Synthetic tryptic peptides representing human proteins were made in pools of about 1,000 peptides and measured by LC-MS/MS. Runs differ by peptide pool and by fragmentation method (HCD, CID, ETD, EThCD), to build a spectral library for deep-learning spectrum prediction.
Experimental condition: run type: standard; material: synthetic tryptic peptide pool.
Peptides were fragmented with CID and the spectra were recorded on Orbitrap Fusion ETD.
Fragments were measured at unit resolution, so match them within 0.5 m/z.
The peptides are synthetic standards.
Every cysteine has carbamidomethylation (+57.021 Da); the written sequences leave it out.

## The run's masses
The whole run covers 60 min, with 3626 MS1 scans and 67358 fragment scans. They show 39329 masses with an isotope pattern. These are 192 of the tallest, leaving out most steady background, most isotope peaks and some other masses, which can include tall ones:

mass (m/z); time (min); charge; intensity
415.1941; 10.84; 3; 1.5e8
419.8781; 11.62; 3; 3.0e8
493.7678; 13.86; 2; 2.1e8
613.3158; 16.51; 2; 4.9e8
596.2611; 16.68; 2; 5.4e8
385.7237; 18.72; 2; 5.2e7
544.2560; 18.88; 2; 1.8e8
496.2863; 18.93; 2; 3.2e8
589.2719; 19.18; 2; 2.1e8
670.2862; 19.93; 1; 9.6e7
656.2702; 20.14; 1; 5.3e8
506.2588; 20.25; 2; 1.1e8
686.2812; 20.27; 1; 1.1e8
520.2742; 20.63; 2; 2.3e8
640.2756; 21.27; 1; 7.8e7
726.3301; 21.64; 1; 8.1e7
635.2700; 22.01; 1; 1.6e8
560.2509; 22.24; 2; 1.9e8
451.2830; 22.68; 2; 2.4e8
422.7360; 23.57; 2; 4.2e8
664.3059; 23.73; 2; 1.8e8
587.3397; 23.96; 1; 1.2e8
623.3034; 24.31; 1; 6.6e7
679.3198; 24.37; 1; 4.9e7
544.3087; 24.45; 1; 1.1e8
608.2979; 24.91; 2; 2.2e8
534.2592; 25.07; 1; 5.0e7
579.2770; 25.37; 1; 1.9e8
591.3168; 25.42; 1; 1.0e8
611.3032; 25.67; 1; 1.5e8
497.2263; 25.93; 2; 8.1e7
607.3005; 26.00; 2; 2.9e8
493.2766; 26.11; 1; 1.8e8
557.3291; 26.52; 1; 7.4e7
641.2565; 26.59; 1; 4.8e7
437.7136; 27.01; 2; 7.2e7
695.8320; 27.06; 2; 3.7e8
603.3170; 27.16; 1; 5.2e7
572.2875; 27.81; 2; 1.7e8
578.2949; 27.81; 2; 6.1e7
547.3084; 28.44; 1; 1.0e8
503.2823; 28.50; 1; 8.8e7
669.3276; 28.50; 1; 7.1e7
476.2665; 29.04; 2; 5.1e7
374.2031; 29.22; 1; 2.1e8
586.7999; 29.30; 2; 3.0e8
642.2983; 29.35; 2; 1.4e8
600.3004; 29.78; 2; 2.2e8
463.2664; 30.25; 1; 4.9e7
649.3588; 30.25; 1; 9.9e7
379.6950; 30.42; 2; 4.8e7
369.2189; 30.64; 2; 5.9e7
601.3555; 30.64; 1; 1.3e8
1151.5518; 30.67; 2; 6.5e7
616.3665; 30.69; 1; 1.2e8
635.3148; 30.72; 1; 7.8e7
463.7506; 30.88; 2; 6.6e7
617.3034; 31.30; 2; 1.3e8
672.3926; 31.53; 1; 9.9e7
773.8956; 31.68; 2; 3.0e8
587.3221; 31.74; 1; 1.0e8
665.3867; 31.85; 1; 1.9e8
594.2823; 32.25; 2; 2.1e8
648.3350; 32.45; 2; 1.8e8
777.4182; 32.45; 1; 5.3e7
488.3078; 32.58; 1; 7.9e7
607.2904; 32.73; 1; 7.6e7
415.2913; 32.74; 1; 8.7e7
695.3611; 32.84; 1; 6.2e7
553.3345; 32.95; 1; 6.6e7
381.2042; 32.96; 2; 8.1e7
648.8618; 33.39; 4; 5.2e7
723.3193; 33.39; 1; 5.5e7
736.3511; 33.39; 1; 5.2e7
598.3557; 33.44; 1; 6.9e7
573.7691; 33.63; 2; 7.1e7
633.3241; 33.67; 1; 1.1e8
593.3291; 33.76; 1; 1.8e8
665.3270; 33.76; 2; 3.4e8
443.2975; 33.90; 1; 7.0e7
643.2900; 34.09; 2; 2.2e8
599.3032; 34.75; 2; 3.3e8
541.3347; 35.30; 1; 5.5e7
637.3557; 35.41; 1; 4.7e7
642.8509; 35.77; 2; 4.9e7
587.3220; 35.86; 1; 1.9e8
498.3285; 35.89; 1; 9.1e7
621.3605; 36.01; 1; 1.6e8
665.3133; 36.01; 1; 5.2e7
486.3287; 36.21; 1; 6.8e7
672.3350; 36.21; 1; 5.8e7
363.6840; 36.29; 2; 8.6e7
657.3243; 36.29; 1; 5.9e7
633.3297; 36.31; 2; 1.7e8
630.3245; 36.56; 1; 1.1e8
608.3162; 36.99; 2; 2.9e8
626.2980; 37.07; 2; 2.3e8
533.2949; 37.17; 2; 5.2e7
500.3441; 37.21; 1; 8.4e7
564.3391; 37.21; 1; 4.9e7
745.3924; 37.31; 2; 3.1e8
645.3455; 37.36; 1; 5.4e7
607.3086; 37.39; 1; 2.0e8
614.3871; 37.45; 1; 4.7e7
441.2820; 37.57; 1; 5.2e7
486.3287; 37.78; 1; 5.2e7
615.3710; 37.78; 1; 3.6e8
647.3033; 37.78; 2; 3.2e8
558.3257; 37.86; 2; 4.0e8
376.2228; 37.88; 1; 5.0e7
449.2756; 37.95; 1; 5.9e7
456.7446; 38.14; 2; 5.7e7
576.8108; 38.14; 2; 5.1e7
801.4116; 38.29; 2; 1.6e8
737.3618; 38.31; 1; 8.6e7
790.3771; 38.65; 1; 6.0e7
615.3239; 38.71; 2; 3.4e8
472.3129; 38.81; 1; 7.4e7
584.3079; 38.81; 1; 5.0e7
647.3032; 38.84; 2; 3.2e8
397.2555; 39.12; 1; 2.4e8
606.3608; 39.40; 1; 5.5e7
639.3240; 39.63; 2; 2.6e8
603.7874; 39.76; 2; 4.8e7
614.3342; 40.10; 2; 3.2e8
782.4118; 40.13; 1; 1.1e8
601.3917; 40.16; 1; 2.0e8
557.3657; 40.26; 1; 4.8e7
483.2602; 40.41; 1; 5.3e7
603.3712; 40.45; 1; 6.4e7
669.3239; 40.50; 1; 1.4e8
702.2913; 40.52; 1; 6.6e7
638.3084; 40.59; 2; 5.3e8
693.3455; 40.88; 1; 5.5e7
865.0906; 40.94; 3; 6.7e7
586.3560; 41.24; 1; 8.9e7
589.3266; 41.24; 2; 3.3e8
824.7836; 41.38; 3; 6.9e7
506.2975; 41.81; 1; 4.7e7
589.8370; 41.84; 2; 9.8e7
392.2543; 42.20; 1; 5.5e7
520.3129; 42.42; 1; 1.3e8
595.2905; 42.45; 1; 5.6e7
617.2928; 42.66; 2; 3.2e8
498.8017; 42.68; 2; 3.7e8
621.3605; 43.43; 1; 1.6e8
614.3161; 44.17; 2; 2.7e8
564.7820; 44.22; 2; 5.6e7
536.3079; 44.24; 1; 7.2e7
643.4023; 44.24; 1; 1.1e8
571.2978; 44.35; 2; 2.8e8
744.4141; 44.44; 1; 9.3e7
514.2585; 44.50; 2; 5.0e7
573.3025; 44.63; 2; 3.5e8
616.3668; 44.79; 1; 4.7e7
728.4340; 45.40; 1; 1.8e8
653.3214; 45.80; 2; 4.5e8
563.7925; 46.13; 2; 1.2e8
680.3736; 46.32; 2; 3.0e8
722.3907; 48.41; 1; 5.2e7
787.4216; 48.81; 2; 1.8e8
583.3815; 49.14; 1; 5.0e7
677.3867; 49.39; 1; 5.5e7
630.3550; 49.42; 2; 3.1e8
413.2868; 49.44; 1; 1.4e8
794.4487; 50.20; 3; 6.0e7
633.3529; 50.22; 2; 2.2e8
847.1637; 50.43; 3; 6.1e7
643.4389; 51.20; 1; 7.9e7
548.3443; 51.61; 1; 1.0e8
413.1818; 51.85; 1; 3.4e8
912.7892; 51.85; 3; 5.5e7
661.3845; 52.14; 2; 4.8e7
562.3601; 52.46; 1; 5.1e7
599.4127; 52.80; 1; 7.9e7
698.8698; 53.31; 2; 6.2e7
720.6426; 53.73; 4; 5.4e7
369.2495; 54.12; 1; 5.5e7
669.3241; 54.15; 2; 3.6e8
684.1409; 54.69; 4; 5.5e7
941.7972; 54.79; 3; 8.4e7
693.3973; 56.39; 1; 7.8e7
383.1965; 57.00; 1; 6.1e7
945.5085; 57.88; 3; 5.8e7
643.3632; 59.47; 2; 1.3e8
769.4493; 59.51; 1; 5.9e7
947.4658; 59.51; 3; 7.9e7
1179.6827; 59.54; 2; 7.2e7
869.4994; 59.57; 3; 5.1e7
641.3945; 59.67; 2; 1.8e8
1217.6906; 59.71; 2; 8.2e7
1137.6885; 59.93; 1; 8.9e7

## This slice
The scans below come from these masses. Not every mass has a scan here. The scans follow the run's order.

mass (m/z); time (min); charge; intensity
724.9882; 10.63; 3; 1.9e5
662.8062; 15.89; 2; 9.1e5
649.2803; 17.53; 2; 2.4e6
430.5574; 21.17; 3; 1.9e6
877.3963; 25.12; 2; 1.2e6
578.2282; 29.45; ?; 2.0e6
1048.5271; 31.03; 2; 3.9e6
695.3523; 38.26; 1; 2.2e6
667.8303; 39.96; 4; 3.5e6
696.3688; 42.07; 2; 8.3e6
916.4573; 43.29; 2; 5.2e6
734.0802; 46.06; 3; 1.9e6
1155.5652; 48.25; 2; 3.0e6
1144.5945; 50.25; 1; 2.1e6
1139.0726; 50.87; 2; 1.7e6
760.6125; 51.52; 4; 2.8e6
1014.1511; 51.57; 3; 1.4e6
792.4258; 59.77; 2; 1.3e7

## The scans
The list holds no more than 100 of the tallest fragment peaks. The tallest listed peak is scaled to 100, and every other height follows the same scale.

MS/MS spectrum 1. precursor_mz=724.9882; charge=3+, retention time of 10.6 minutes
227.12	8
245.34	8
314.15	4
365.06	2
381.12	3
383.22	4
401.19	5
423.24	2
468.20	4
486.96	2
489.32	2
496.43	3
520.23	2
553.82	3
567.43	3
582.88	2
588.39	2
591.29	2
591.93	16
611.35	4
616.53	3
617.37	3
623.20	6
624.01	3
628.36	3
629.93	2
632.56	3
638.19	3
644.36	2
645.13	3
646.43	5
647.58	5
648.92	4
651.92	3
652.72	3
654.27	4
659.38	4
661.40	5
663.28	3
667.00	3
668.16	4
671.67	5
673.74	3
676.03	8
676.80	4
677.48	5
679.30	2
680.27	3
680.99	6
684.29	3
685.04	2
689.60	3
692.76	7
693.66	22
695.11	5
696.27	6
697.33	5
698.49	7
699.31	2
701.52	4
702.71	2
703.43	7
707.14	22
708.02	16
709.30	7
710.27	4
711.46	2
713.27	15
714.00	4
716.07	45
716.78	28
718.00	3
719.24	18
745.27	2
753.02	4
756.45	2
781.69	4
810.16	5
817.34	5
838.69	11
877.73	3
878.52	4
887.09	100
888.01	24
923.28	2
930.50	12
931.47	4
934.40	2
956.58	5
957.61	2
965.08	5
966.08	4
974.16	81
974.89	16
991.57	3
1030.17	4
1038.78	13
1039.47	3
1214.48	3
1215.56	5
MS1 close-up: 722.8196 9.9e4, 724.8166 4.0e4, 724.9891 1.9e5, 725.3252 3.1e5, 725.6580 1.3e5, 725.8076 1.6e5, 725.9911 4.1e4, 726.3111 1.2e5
Peak assignments: 489.32 -> y4 | 245.34 -> y4 2+ | 838.69 -> y20 2+ | 887.09 -> y21 2+ | 591.93 -> y21 3+ | 930.50 -> y22 2+ | 974.16 -> y23 2+ | 1038.78 -> y24 2+ | 227.12 -> b2 | 401.19 -> b4 | 756.45 -> b9 | 1215.56 -> b16 | 719.24 -> precursor-H2O 3+
Plausible peptides: {"PESSPGGGSGGGGGSSPGEADTGRR": 0.99}

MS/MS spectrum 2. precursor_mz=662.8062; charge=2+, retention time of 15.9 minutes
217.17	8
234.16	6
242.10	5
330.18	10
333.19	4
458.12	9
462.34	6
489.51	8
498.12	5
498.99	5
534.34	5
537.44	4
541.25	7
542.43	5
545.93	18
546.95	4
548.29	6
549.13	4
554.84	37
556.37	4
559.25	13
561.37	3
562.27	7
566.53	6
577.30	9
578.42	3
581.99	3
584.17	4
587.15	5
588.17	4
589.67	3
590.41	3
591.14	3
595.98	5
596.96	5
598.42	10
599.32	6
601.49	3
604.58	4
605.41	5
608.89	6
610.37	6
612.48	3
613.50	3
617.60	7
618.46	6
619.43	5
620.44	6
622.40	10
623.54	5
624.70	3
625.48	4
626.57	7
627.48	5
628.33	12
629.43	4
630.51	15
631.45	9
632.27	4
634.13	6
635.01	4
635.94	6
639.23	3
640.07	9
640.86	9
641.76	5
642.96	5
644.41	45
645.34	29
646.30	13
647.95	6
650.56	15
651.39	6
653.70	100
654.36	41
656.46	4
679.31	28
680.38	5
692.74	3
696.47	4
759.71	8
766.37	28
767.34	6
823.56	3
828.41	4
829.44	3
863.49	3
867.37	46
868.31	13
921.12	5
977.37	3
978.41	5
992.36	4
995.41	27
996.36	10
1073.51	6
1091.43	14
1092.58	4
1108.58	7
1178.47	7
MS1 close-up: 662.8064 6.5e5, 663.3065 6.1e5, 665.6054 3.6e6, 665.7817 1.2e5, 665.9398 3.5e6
Peak assignments: 234.16 -> y2 | 333.19 -> y3 | 462.34 -> y4 | 622.40 -> y5 | 679.31 -> y6 | 766.37 -> y7 | 867.37 -> y8 | 995.41 -> y9 | 1108.58 -> y10 | 554.84 -> y10 2+ | 217.17 -> b2 | 330.18 -> b3 | 458.12 -> b4 | 559.25 -> b5 | 646.30 -> b6 | 863.49 -> b8 | 992.36 -> b9 | 1091.43 -> b10 | 1178.47 -> b11 | 978.41 -> y9-NH3 | 545.93 -> y10-H2O 2+ | 541.25 -> b5-H2O | 628.33 -> b6-H2O | 1073.51 -> b10-H2O | 653.70 -> precursor-H2O 2+ | 623.54 -> y5 isotope | 629.43 -> b6-H2O isotope | 680.38 -> y6 isotope | 767.34 -> y7 isotope | 868.31 -> y8 isotope | 996.36 -> y9 isotope | 1092.58 -> b10 isotope
Plausible peptides: {"SEIQTSGCEVSK": 0.99}

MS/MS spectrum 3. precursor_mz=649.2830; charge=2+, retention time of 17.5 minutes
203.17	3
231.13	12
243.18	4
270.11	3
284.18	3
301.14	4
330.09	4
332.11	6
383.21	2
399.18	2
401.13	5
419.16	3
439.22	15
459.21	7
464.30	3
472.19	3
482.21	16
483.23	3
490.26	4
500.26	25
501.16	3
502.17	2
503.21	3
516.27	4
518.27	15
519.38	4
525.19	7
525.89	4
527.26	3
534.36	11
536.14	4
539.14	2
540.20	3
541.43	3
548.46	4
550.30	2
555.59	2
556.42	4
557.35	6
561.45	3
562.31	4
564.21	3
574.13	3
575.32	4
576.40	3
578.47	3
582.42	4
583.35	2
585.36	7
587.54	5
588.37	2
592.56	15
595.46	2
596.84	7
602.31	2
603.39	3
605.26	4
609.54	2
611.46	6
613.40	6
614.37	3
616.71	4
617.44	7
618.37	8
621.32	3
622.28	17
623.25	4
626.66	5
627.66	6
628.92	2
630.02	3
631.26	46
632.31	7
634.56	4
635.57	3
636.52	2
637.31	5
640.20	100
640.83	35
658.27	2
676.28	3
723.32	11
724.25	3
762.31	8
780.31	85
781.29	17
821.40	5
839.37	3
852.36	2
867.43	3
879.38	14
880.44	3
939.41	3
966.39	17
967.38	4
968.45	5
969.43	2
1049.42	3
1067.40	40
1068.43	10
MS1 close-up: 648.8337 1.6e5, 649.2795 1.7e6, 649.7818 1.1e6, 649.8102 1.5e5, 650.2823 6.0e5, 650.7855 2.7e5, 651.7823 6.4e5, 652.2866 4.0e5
Peak assignments: 243.18 -> y2 | 330.09 -> y3 | 459.21 -> y4 | 622.28 -> y5 | 723.32 -> y6 | 780.31 -> y7 | 879.38 -> y8 | 966.39 -> y9 | 1067.40 -> y10 | 534.36 -> y10 2+ | 231.13 -> b2 | 332.11 -> b3 | 419.16 -> b4 | 518.27 -> b5 | 575.32 -> b6 | 676.28 -> b7 | 839.37 -> b8 | 968.45 -> b9 | 762.31 -> y7-H2O | 1049.42 -> y10-H2O | 401.13 -> b4-H2O | 500.26 -> b5-H2O | 557.35 -> b6-H2O | 658.27 -> b7-H2O | 821.40 -> b8-H2O | 203.17 -> a2 | 490.26 -> a5 | 640.20 -> precursor-H2O 2+ | 501.16 -> b5-H2O isotope | 519.38 -> b5 isotope | 623.25 -> y5 isotope | 724.25 -> y6 isotope | 781.29 -> y7 isotope | 880.44 -> y8 isotope | 967.38 -> y9 isotope | 969.43 -> b9 isotope | 1068.43 -> y10 isotope
Plausible peptides: {"TETSVGTYESHS": 0.99}

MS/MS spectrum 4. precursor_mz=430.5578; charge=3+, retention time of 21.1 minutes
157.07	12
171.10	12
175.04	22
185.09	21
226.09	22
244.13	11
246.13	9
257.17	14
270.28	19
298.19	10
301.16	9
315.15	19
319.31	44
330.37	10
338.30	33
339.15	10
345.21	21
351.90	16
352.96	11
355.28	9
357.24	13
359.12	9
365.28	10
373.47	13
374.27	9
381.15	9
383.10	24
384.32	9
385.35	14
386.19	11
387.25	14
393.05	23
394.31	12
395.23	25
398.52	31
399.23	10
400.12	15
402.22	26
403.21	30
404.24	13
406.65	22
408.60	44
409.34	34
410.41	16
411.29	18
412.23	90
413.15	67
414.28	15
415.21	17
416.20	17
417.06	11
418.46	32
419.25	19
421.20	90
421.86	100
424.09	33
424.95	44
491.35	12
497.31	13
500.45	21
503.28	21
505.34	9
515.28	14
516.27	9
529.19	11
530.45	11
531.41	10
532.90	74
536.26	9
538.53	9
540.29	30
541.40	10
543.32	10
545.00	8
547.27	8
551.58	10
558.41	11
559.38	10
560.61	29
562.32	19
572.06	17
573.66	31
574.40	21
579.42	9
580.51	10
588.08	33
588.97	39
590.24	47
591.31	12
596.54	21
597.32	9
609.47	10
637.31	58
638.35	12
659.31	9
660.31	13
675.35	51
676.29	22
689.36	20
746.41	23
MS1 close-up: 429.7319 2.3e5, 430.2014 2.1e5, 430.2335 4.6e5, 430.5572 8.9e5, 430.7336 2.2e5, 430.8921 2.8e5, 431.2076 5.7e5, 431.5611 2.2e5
Peak assignments: 175.04 -> y1 | 403.21 -> y3 | 637.31 -> y5 | 319.31 -> y5 2+ | 497.31 -> y8 2+ | 532.90 -> y9 2+ | 398.52 -> y10 3+ | 226.09 -> b2 | 412.23 -> b4 | 558.41 -> b10 2+ | 157.07 -> y1-H2O | 540.29 -> y4 or b5 | 424.95 -> precursor-H2O 3+ | 638.35 -> y5 isotope
Plausible peptides: {"PQADQLPHVER": 0.99}

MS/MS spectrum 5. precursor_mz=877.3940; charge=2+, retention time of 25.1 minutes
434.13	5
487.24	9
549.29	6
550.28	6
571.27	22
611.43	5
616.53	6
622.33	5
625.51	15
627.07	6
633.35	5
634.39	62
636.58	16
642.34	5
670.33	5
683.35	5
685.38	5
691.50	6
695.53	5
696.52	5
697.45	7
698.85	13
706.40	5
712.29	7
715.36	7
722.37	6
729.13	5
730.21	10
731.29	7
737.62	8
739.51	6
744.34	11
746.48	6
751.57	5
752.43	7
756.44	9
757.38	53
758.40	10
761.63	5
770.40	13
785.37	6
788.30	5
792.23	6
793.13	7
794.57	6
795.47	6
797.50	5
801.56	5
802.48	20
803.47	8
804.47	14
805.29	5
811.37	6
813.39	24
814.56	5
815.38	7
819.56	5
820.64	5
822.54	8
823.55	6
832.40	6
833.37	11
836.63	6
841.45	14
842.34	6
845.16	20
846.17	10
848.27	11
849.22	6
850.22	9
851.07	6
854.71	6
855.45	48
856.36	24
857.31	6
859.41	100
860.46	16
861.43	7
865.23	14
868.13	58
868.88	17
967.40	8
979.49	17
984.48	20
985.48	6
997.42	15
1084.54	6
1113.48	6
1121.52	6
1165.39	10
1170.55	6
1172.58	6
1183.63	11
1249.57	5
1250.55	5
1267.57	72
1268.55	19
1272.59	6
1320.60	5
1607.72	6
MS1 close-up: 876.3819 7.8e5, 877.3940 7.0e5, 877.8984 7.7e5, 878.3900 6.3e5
Peak assignments: 434.13 -> y4 | 571.27 -> y5 | 670.33 -> y6 | 757.38 -> y7 | 984.48 -> y9 | 1113.48 -> y10 | 1170.55 -> y11 | 1267.57 -> y12 | 634.39 -> y12 2+ | 698.85 -> y13 2+ | 756.44 -> y14 2+ | 487.24 -> b4 | 770.40 -> b7 | 997.42 -> b9 | 1084.54 -> b10 | 1183.63 -> b11 | 1320.60 -> b12 | 967.40 -> y9-NH3 | 1249.57 -> y12-H2O | 625.51 -> y12-H2O 2+ | 752.43 -> b7-H2O | 979.49 -> b9-H2O | 868.13 -> precursor-H2O 2+ | 758.40 -> y7 isotope | 985.48 -> y9 isotope | 1268.55 -> y12 isotope
Plausible peptides: {"ELDEPGEQVSVHTGEQ": 0.99}

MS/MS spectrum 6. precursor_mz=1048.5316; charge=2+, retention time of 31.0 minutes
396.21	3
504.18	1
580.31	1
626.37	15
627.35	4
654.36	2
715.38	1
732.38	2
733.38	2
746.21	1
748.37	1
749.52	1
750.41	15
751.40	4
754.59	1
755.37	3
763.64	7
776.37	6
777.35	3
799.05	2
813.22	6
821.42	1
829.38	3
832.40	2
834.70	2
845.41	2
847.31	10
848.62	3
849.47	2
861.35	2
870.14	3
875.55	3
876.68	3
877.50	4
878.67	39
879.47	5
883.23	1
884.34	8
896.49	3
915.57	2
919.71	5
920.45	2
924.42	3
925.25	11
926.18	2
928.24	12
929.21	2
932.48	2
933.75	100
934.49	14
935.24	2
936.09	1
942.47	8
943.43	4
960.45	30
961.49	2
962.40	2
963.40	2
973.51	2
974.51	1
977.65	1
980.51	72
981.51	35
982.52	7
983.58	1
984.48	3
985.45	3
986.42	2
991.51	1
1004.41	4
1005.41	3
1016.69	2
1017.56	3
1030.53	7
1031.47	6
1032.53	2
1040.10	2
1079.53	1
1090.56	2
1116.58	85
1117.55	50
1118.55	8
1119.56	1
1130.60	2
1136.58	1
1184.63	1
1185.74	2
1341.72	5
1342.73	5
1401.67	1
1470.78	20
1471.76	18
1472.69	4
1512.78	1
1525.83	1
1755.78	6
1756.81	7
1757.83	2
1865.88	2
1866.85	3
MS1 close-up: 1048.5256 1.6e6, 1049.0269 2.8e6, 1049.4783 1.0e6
Peak assignments: 626.37 -> y6 | 755.37 -> y7 | 980.51 -> y9 | 1755.78 -> y16 | 878.67 -> y16 2+ | 928.24 -> y17 2+ | 832.40 -> b8 | 960.45 -> b9 | 1017.56 -> b10 | 1116.58 -> b11 | 1341.72 -> b13 | 1470.78 -> b14 | 1865.88 -> b18 | 933.75 -> b18 2+ | 962.40 -> y9-H2O | 963.40 -> y9-NH3 | 942.47 -> b9-H2O | 932.48 -> a9 | 627.35 -> y6 isotope | 961.49 -> b9 isotope | 981.51 -> y9 isotope | 1117.55 -> b11 isotope | 1342.73 -> b13 isotope | 1471.76 -> b14 isotope | 1756.81 -> y16 isotope | 1866.85 -> b18 isotope
Plausible peptides: {"AAVVPQEHQGVPQEPQGLPD": 0.90}

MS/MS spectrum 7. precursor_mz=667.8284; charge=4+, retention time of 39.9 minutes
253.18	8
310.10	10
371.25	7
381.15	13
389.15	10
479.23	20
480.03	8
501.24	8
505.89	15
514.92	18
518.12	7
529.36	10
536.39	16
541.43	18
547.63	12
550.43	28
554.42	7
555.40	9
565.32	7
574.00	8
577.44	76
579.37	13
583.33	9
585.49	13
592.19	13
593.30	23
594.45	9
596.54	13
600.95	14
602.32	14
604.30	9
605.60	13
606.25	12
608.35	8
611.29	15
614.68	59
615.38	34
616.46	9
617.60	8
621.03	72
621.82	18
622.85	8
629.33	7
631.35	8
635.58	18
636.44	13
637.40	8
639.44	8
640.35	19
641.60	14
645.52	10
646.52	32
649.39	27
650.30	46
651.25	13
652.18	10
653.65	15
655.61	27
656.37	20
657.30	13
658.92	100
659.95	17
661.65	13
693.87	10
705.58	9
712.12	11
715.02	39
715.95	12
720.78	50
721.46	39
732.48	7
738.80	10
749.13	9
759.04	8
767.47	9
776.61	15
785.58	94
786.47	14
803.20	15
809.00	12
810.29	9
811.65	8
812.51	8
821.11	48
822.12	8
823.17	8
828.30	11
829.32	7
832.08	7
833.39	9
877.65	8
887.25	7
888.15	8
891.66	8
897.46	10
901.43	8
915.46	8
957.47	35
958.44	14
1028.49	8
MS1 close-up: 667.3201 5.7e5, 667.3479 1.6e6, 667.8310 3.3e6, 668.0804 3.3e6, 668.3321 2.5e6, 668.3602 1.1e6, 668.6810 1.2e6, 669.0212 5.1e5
Peak assignments: 957.47 -> y8 | 577.44 -> y10 2+ | 621.03 -> y11 2+ | 720.78 -> y13 2+ | 785.58 -> y14 2+ | 821.11 -> y15 2+ | 877.65 -> y16 2+ | 828.30 -> b7 | 915.46 -> b8 | 1028.49 -> b9 | 514.92 -> b9 2+ | 550.43 -> b10 2+ | 715.02 -> b13 2+ | 614.68 -> y17 3+ or b11 2+ | 829.32 -> b7 isotope | 958.44 -> y8 isotope
Plausible peptides: {"PSHDYDISLAELSSPVPYTNAVHR": 0.90}

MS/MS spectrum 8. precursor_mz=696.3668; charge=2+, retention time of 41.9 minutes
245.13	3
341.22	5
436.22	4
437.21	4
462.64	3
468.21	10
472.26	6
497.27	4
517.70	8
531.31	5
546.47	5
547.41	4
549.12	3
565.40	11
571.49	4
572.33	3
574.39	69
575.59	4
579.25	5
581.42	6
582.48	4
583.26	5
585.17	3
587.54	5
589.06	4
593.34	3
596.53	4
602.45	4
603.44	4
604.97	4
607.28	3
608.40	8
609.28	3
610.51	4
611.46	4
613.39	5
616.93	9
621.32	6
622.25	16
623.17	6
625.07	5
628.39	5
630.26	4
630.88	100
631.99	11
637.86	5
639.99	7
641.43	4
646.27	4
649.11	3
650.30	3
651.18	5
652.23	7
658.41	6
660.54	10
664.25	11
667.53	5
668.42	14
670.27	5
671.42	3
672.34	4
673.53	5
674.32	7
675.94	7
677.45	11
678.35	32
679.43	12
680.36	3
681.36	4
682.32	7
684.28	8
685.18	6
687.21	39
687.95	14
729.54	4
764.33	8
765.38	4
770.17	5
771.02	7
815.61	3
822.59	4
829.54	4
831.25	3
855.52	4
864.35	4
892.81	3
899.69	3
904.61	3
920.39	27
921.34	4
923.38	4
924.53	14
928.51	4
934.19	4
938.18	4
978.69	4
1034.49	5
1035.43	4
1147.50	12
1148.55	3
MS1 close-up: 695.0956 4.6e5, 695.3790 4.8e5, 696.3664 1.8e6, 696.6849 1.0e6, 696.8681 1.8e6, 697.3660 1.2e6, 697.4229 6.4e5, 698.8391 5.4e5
Peak assignments: 245.13 -> y2 | 472.26 -> y4 | 571.49 -> y5 | 628.39 -> y6 | 924.53 -> y9 | 468.21 -> b4 | 764.33 -> b7 | 920.39 -> b9 | 1034.49 -> b10 | 517.70 -> b10 2+ | 1147.50 -> b11 | 574.39 -> b11 2+ | 630.88 -> b12 2+ | 565.40 -> b5 or b11-H2O 2+ | 687.21 -> precursor-H2O 2+ | 765.38 -> b7 isotope | 921.34 -> b9 isotope | 1035.43 -> b10 isotope | 1148.55 -> b11 isotope
Plausible peptides: {"NHSEPQAGVNLLL": 0.99}

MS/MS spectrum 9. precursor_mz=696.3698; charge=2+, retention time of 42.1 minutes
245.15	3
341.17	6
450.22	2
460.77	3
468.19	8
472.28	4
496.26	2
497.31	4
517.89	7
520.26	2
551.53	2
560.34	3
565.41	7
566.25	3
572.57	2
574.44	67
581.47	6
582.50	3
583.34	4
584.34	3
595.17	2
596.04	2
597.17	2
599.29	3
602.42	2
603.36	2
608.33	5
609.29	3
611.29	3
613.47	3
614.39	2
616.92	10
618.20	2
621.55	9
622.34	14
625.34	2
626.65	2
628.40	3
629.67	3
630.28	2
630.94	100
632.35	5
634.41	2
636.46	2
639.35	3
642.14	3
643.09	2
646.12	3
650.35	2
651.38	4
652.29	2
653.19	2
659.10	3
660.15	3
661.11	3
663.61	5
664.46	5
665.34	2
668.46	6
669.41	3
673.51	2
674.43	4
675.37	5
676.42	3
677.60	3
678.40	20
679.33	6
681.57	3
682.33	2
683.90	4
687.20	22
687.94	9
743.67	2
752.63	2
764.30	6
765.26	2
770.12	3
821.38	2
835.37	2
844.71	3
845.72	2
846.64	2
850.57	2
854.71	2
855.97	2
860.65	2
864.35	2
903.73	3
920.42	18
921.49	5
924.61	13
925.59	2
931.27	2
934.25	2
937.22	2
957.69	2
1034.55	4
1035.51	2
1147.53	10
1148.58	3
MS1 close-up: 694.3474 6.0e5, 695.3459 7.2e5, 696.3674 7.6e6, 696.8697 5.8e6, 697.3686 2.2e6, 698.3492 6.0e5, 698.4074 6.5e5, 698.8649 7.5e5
The same precursor as scan 8 and at about the same time. Recurring here: that scan's b10, b11, b11 2+, b12 2+, y2, y4, y6 and y9.
Peak assignments: 245.15 -> y2 | 472.28 -> y4 | 628.40 -> y6 | 924.61 -> y9 | 468.19 -> b4 | 764.30 -> b7 | 821.38 -> b8 | 920.42 -> b9 | 1034.55 -> b10 | 1147.53 -> b11 | 574.44 -> b11 2+ | 630.94 -> b12 2+ | 450.22 -> b4-H2O | 675.37 -> b6-H2O | 687.20 -> precursor-H2O 2+ | 676.42 -> b6-H2O isotope | 765.26 -> b7 isotope | 921.49 -> b9 isotope | 925.59 -> y9 isotope | 1148.58 -> b11 isotope
Plausible peptides: {"NHSEPQAGVNLLL": 0.99}

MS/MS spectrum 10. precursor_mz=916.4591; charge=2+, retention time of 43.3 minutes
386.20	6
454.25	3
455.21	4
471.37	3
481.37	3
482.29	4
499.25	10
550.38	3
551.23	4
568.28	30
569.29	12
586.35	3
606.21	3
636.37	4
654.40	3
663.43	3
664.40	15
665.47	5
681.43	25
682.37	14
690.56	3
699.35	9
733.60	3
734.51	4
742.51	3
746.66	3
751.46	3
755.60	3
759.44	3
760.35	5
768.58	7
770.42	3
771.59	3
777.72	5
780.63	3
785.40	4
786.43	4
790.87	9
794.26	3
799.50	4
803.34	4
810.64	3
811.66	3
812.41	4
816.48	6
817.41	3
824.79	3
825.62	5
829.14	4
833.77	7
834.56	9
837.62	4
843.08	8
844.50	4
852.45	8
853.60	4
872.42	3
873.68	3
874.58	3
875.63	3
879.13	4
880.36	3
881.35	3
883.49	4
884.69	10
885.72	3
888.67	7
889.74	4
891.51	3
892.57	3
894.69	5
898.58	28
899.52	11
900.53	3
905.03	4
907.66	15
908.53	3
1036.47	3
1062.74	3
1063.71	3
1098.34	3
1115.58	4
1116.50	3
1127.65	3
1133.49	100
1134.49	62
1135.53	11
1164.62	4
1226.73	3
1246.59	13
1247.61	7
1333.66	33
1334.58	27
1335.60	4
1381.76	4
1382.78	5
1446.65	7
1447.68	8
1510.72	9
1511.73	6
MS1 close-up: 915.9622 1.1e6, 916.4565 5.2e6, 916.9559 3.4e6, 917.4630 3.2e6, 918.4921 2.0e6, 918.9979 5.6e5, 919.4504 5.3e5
Peak assignments: 760.35 -> y7 | 1036.47 -> y9 | 1133.49 -> y10 | 1246.59 -> y11 | 1333.66 -> y12 | 1446.65 -> y13 | 386.20 -> b4 | 499.25 -> b5 | 586.35 -> b6 | 699.35 -> b7 | 1381.76 -> b13 | 1510.72 -> b14 | 482.29 -> b5-NH3 | 568.28 -> b6-H2O | 681.43 -> b7-H2O | 891.51 -> b9-H2O | 892.57 -> b9-NH3 | 907.66 -> precursor-H2O 2+ | 1134.49 -> y10 isotope | 1247.61 -> y11 isotope | 1334.58 -> y12 isotope | 1447.68 -> y13 isotope | 1511.73 -> b14 isotope
Plausible peptides: {"SANLISIPIYHATESSE": 0.99}

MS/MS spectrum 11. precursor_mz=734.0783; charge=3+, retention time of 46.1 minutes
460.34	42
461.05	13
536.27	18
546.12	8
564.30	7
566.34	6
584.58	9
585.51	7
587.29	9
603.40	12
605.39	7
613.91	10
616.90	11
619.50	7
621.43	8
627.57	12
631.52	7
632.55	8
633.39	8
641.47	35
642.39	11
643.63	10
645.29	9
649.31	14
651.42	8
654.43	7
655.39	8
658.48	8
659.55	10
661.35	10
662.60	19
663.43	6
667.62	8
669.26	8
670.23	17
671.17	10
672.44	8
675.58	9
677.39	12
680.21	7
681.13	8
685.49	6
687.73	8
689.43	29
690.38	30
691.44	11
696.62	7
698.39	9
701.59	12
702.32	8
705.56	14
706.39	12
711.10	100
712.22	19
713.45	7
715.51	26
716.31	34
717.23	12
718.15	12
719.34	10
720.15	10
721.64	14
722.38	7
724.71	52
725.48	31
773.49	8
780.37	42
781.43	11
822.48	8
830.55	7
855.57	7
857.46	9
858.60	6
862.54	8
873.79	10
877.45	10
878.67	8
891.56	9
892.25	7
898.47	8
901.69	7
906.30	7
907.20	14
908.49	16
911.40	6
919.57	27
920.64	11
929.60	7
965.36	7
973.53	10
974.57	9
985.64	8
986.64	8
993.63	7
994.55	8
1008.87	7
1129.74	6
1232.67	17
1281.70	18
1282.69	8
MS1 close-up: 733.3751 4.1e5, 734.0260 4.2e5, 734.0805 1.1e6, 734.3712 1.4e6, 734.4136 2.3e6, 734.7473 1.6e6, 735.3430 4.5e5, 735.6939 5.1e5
Peak assignments: 822.48 -> y8 | 919.57 -> y9 | 460.34 -> y9 2+ | 1129.74 -> y11 | 613.91 -> y12 2+ | 662.60 -> y13 2+ | 711.10 -> y14 2+ | 564.30 -> b6 | 651.42 -> b7 | 780.37 -> b8 | 877.45 -> b9 | 1281.70 -> b13 | 641.47 -> b13 2+ | 830.55 -> b17 2+ | 908.49 -> b19 2+ | 536.27 -> b11 2+ or a6 | 781.43 -> b8 isotope | 920.64 -> y9 isotope | 1282.69 -> b13 isotope
Plausible peptides: {"HGLQGASEPPPPLPPLAGVLPR": 0.99}

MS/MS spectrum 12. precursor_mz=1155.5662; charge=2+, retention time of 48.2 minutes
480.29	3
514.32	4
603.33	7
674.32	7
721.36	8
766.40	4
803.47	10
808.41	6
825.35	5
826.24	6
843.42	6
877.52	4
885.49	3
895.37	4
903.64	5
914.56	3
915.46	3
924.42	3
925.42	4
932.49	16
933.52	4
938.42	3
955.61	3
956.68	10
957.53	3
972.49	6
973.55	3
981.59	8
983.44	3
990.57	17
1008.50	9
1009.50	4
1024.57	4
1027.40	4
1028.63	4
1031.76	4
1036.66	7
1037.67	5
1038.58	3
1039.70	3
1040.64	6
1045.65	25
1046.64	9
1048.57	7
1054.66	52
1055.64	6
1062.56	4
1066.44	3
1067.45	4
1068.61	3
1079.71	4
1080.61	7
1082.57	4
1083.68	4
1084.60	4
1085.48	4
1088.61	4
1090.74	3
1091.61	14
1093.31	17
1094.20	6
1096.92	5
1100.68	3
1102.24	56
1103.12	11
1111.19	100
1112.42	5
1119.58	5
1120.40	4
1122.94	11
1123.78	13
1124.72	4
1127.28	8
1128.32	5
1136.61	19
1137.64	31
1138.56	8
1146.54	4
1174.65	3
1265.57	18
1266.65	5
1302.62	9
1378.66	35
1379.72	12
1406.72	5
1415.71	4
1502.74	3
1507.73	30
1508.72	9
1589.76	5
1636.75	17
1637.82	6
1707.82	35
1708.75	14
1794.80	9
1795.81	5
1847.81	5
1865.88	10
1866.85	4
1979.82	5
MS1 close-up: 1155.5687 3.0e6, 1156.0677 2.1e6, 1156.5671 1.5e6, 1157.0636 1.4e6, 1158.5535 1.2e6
Peak assignments: 603.33 -> y6 | 674.32 -> y7 | 803.47 -> y8 | 932.49 -> y9 | 1174.65 -> y11 | 1302.62 -> y12 | 1415.71 -> y13 | 1502.74 -> y14 | 1589.76 -> y15 | 1048.57 -> y19 2+ | 480.29 -> b4 | 721.36 -> b6 | 808.41 -> b7 | 895.37 -> b8 | 1008.50 -> b9 | 1136.61 -> b10 | 1265.57 -> b11 | 1378.66 -> b12 | 1507.73 -> b13 | 1636.75 -> b14 | 1707.82 -> b15 | 1794.80 -> b16 | 1865.88 -> b17 | 1979.82 -> b18 | 1054.66 -> b19 2+ | 1111.19 -> b20 2+ | 1027.40 -> y10-H2O | 877.52 -> b8-H2O | 1119.58 -> b10-NH3 | 1847.81 -> b17-H2O | 1102.24 -> b20-H2O 2+ | 990.57 -> b9-H2O or b18 2+ | 1045.65 -> y10 or b19-H2O 2+ | 1146.54 -> precursor-H2O 2+ | 933.52 -> y9 isotope | 1009.50 -> b9 isotope | 1120.40 -> b10-NH3 isotope | 1266.65 -> b11 isotope | 1379.72 -> b12 isotope | 1508.72 -> b13 isotope | 1637.82 -> b14 isotope | 1708.75 -> b15 isotope | 1795.81 -> b16 isotope | 1866.85 -> b17 isotope
Plausible peptides: {"DVQHLQSSLQELEEASANQIA": 0.99}

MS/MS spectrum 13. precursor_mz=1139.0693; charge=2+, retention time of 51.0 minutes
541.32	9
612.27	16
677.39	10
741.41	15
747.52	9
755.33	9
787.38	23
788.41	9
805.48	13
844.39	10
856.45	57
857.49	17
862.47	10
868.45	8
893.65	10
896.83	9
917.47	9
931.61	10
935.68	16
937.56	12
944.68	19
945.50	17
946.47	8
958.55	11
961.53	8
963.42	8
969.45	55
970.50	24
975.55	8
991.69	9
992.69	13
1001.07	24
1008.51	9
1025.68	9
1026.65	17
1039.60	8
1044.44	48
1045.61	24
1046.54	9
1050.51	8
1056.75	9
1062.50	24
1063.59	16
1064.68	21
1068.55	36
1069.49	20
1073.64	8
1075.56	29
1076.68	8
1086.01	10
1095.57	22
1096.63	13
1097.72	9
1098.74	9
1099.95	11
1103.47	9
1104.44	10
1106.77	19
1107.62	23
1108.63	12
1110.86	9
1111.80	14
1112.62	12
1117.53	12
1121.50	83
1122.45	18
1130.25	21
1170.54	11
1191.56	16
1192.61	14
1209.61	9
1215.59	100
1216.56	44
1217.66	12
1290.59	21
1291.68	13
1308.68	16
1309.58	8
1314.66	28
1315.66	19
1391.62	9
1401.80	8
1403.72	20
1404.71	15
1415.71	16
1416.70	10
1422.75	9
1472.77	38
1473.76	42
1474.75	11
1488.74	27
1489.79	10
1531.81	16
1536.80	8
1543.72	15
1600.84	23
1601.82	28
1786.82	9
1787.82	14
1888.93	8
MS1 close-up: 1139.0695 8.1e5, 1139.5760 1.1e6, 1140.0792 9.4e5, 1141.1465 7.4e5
Peak assignments: 541.32 -> y5 | 612.27 -> y6 | 741.41 -> y7 | 856.45 -> y8 | 969.45 -> y9 | 1068.55 -> y10 | 1215.59 -> y11 | 1314.66 -> y12 | 1415.71 -> y13 | 1472.77 -> y14 | 1543.72 -> y15 | 1600.84 -> y16 | 1786.82 -> y18 | 944.68 -> y19 2+ | 1001.07 -> y20 2+ | 677.39 -> b6 | 805.48 -> b8 | 862.47 -> b9 | 963.42 -> b10 | 1062.50 -> b11 | 1209.61 -> b12 | 1308.68 -> b13 | 1536.80 -> b15 | 1050.51 -> y10-H2O | 787.38 -> b8-H2O | 844.39 -> b9-H2O | 1191.56 -> b12-H2O | 1290.59 -> b13-H2O | 1403.72 -> b14-H2O | 1130.25 -> precursor-H2O 2+ | 788.41 -> b8-H2O isotope | 857.49 -> y8 isotope | 970.50 -> y9 isotope | 1063.59 -> b11 isotope | 1069.49 -> y10 isotope | 1192.61 -> b12-H2O isotope | 1216.56 -> y11 isotope | 1291.68 -> b13-H2O isotope | 1309.58 -> b13 isotope | 1315.66 -> y12 isotope | 1404.71 -> b14-H2O isotope | 1416.70 -> y13 isotope | 1473.76 -> y14 isotope | 1601.82 -> y16 isotope
Plausible peptides: {"YLLTGEGAGTVFVIDEATGNIH": 0.99}

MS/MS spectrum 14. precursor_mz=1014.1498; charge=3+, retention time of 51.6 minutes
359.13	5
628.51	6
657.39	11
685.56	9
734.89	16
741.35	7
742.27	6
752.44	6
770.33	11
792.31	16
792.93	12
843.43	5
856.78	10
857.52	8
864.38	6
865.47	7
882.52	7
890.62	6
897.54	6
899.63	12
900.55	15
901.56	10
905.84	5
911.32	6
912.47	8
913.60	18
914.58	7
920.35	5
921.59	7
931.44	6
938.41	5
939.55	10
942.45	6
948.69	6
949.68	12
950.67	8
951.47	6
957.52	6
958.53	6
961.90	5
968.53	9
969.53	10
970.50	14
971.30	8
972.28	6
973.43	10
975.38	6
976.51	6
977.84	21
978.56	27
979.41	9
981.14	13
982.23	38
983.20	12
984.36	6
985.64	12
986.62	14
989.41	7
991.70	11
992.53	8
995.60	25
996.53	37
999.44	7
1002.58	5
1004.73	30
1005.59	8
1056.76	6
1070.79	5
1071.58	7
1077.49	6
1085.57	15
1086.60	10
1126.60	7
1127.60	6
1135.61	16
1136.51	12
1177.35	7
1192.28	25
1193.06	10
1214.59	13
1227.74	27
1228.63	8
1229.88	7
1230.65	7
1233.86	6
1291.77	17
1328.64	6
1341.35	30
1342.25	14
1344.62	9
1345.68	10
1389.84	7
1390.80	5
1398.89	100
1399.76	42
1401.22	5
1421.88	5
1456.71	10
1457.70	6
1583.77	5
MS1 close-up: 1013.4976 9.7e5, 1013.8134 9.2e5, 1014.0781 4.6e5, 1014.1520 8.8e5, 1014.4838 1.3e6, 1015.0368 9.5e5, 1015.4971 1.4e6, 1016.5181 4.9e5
Peak assignments: 359.13 -> y3 | 657.39 -> y6 | 899.63 -> y8 | 1085.57 -> y9 | 1214.59 -> y10 | 1456.71 -> y12 | 741.35 -> b6 | 685.56 -> b12 2+ | 734.89 -> b13 2+ | 1583.77 -> b14 | 792.31 -> b14 2+ | 856.78 -> b15 2+ | 913.60 -> b16 2+ | 977.84 -> b17 2+ | 1135.61 -> b19 2+ | 1192.28 -> b20 2+ | 1227.74 -> b21 2+ | 1291.77 -> b22 2+ | 1341.35 -> b23 2+ | 1398.89 -> b24 2+ | 752.44 -> y7-H2O | 882.52 -> y8-NH3 | 770.33 -> y7 or a7 | 1086.60 -> y9 isotope | 1457.70 -> y12 isotope
Plausible peptides: {"SQDLHCGACRALVDELEWEIAQVDPK picked at isotope +1": 0.99}

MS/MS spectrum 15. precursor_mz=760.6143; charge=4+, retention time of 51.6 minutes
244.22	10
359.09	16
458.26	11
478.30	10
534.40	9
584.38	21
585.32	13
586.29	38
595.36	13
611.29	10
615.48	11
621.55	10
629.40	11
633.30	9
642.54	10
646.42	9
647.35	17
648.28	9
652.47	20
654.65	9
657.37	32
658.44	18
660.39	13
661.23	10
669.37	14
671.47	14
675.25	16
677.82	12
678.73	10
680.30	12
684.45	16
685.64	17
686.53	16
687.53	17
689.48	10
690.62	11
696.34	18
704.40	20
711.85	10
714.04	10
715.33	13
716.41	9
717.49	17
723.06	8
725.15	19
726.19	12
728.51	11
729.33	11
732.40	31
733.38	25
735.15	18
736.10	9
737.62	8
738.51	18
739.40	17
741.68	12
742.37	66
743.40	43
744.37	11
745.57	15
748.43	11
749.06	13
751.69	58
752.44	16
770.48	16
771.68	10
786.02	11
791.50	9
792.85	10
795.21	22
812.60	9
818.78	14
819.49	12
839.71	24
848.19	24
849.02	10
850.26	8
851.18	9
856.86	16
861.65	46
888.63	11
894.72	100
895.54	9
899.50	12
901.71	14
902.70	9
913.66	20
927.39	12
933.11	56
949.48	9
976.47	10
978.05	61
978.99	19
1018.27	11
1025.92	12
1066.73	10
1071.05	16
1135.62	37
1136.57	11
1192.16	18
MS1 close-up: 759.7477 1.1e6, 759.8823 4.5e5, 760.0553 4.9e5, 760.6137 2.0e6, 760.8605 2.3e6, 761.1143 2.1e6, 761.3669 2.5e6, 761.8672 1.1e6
Peak assignments: 244.22 -> y2 | 359.09 -> y3 | 458.26 -> y4 | 586.29 -> y5 | 657.37 -> y6 | 770.48 -> y7 | 899.50 -> y8 | 735.15 -> b13 2+ | 856.86 -> b15 2+ | 913.66 -> b16 2+ | 978.05 -> b17 2+ | 1071.05 -> b18 2+ | 1135.62 -> b19 2+ | 1192.16 -> b20 2+ | 861.65 -> b22 3+ | 894.72 -> b23 3+ | 933.11 -> b24 3+ | 658.44 -> y6 isotope | 771.68 -> y7 isotope
Plausible peptides: {"SQDLHCGACRALVDELEWEIAQVDPK": 0.99}

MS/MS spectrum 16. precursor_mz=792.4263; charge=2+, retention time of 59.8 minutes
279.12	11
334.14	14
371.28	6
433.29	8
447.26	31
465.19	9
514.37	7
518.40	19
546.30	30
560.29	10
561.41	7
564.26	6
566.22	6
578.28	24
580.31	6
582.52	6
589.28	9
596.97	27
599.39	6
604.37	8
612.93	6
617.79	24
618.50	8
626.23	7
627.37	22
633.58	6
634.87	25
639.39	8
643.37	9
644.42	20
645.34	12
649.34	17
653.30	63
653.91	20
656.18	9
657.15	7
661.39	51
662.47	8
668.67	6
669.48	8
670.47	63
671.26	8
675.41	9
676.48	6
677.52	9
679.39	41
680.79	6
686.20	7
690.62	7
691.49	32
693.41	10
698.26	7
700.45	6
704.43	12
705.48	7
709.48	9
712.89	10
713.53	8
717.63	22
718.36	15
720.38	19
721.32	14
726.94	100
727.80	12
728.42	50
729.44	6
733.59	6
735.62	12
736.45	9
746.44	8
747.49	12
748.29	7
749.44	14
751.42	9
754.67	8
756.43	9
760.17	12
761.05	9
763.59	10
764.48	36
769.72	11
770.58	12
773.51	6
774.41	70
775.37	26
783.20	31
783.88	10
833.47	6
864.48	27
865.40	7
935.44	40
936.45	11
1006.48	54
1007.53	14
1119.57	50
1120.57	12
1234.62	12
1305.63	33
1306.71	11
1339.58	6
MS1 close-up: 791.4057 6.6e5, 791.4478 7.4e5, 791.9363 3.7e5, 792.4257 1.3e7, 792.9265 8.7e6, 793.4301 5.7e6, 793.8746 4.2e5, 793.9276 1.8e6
Peak assignments: 279.12 -> y2 | 465.19 -> y4 | 578.28 -> y5 | 649.34 -> y6 | 720.38 -> y7 | 833.47 -> y8 | 713.53 -> y13 2+ | 751.42 -> b7 | 864.48 -> b8 | 935.44 -> b9 | 1006.48 -> b10 | 1119.57 -> b11 | 1234.62 -> b12 | 1305.63 -> b13 | 653.30 -> b13 2+ | 726.94 -> b14 2+ | 560.29 -> y5-H2O or b11 2+ | 783.20 -> precursor-H2O 2+ | 865.40 -> b8 isotope | 936.45 -> b9 isotope | 1007.53 -> b10 isotope | 1120.57 -> b11 isotope | 1306.71 -> b13 isotope
Plausible peptides: {"ASNLHDLLAALDAFL": 0.99}

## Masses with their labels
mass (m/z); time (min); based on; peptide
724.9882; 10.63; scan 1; PESSPGGGSGGGGGSSPGEADTGRR
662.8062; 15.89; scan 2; SEIQTSGCEVSK
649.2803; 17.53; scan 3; TETSVGTYESHS
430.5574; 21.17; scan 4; PQADQLPHVER
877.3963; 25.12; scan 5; ELDEPGEQVSVHTGEQ
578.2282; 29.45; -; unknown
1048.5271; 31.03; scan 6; AAVVPQEHQGVPQEPQGLPD
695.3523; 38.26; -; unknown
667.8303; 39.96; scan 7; PSHDYDISLAELSSPVPYTNAVHR
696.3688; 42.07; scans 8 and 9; NHSEPQAGVNLLL
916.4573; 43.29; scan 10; SANLISIPIYHATESSE
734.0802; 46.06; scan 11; HGLQGASEPPPPLPPLAGVLPR
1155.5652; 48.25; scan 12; DVQHLQSSLQELEEASANQIA
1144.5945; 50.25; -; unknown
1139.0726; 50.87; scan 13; YLLTGEGAGTVFVIDEATGNIH
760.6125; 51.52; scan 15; SQDLHCGACRALVDELEWEIAQVDPK
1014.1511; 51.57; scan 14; SQDLHCGACRALVDELEWEIAQVDPK picked at isotope +1
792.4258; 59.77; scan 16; ASNLHDLLAALDAFL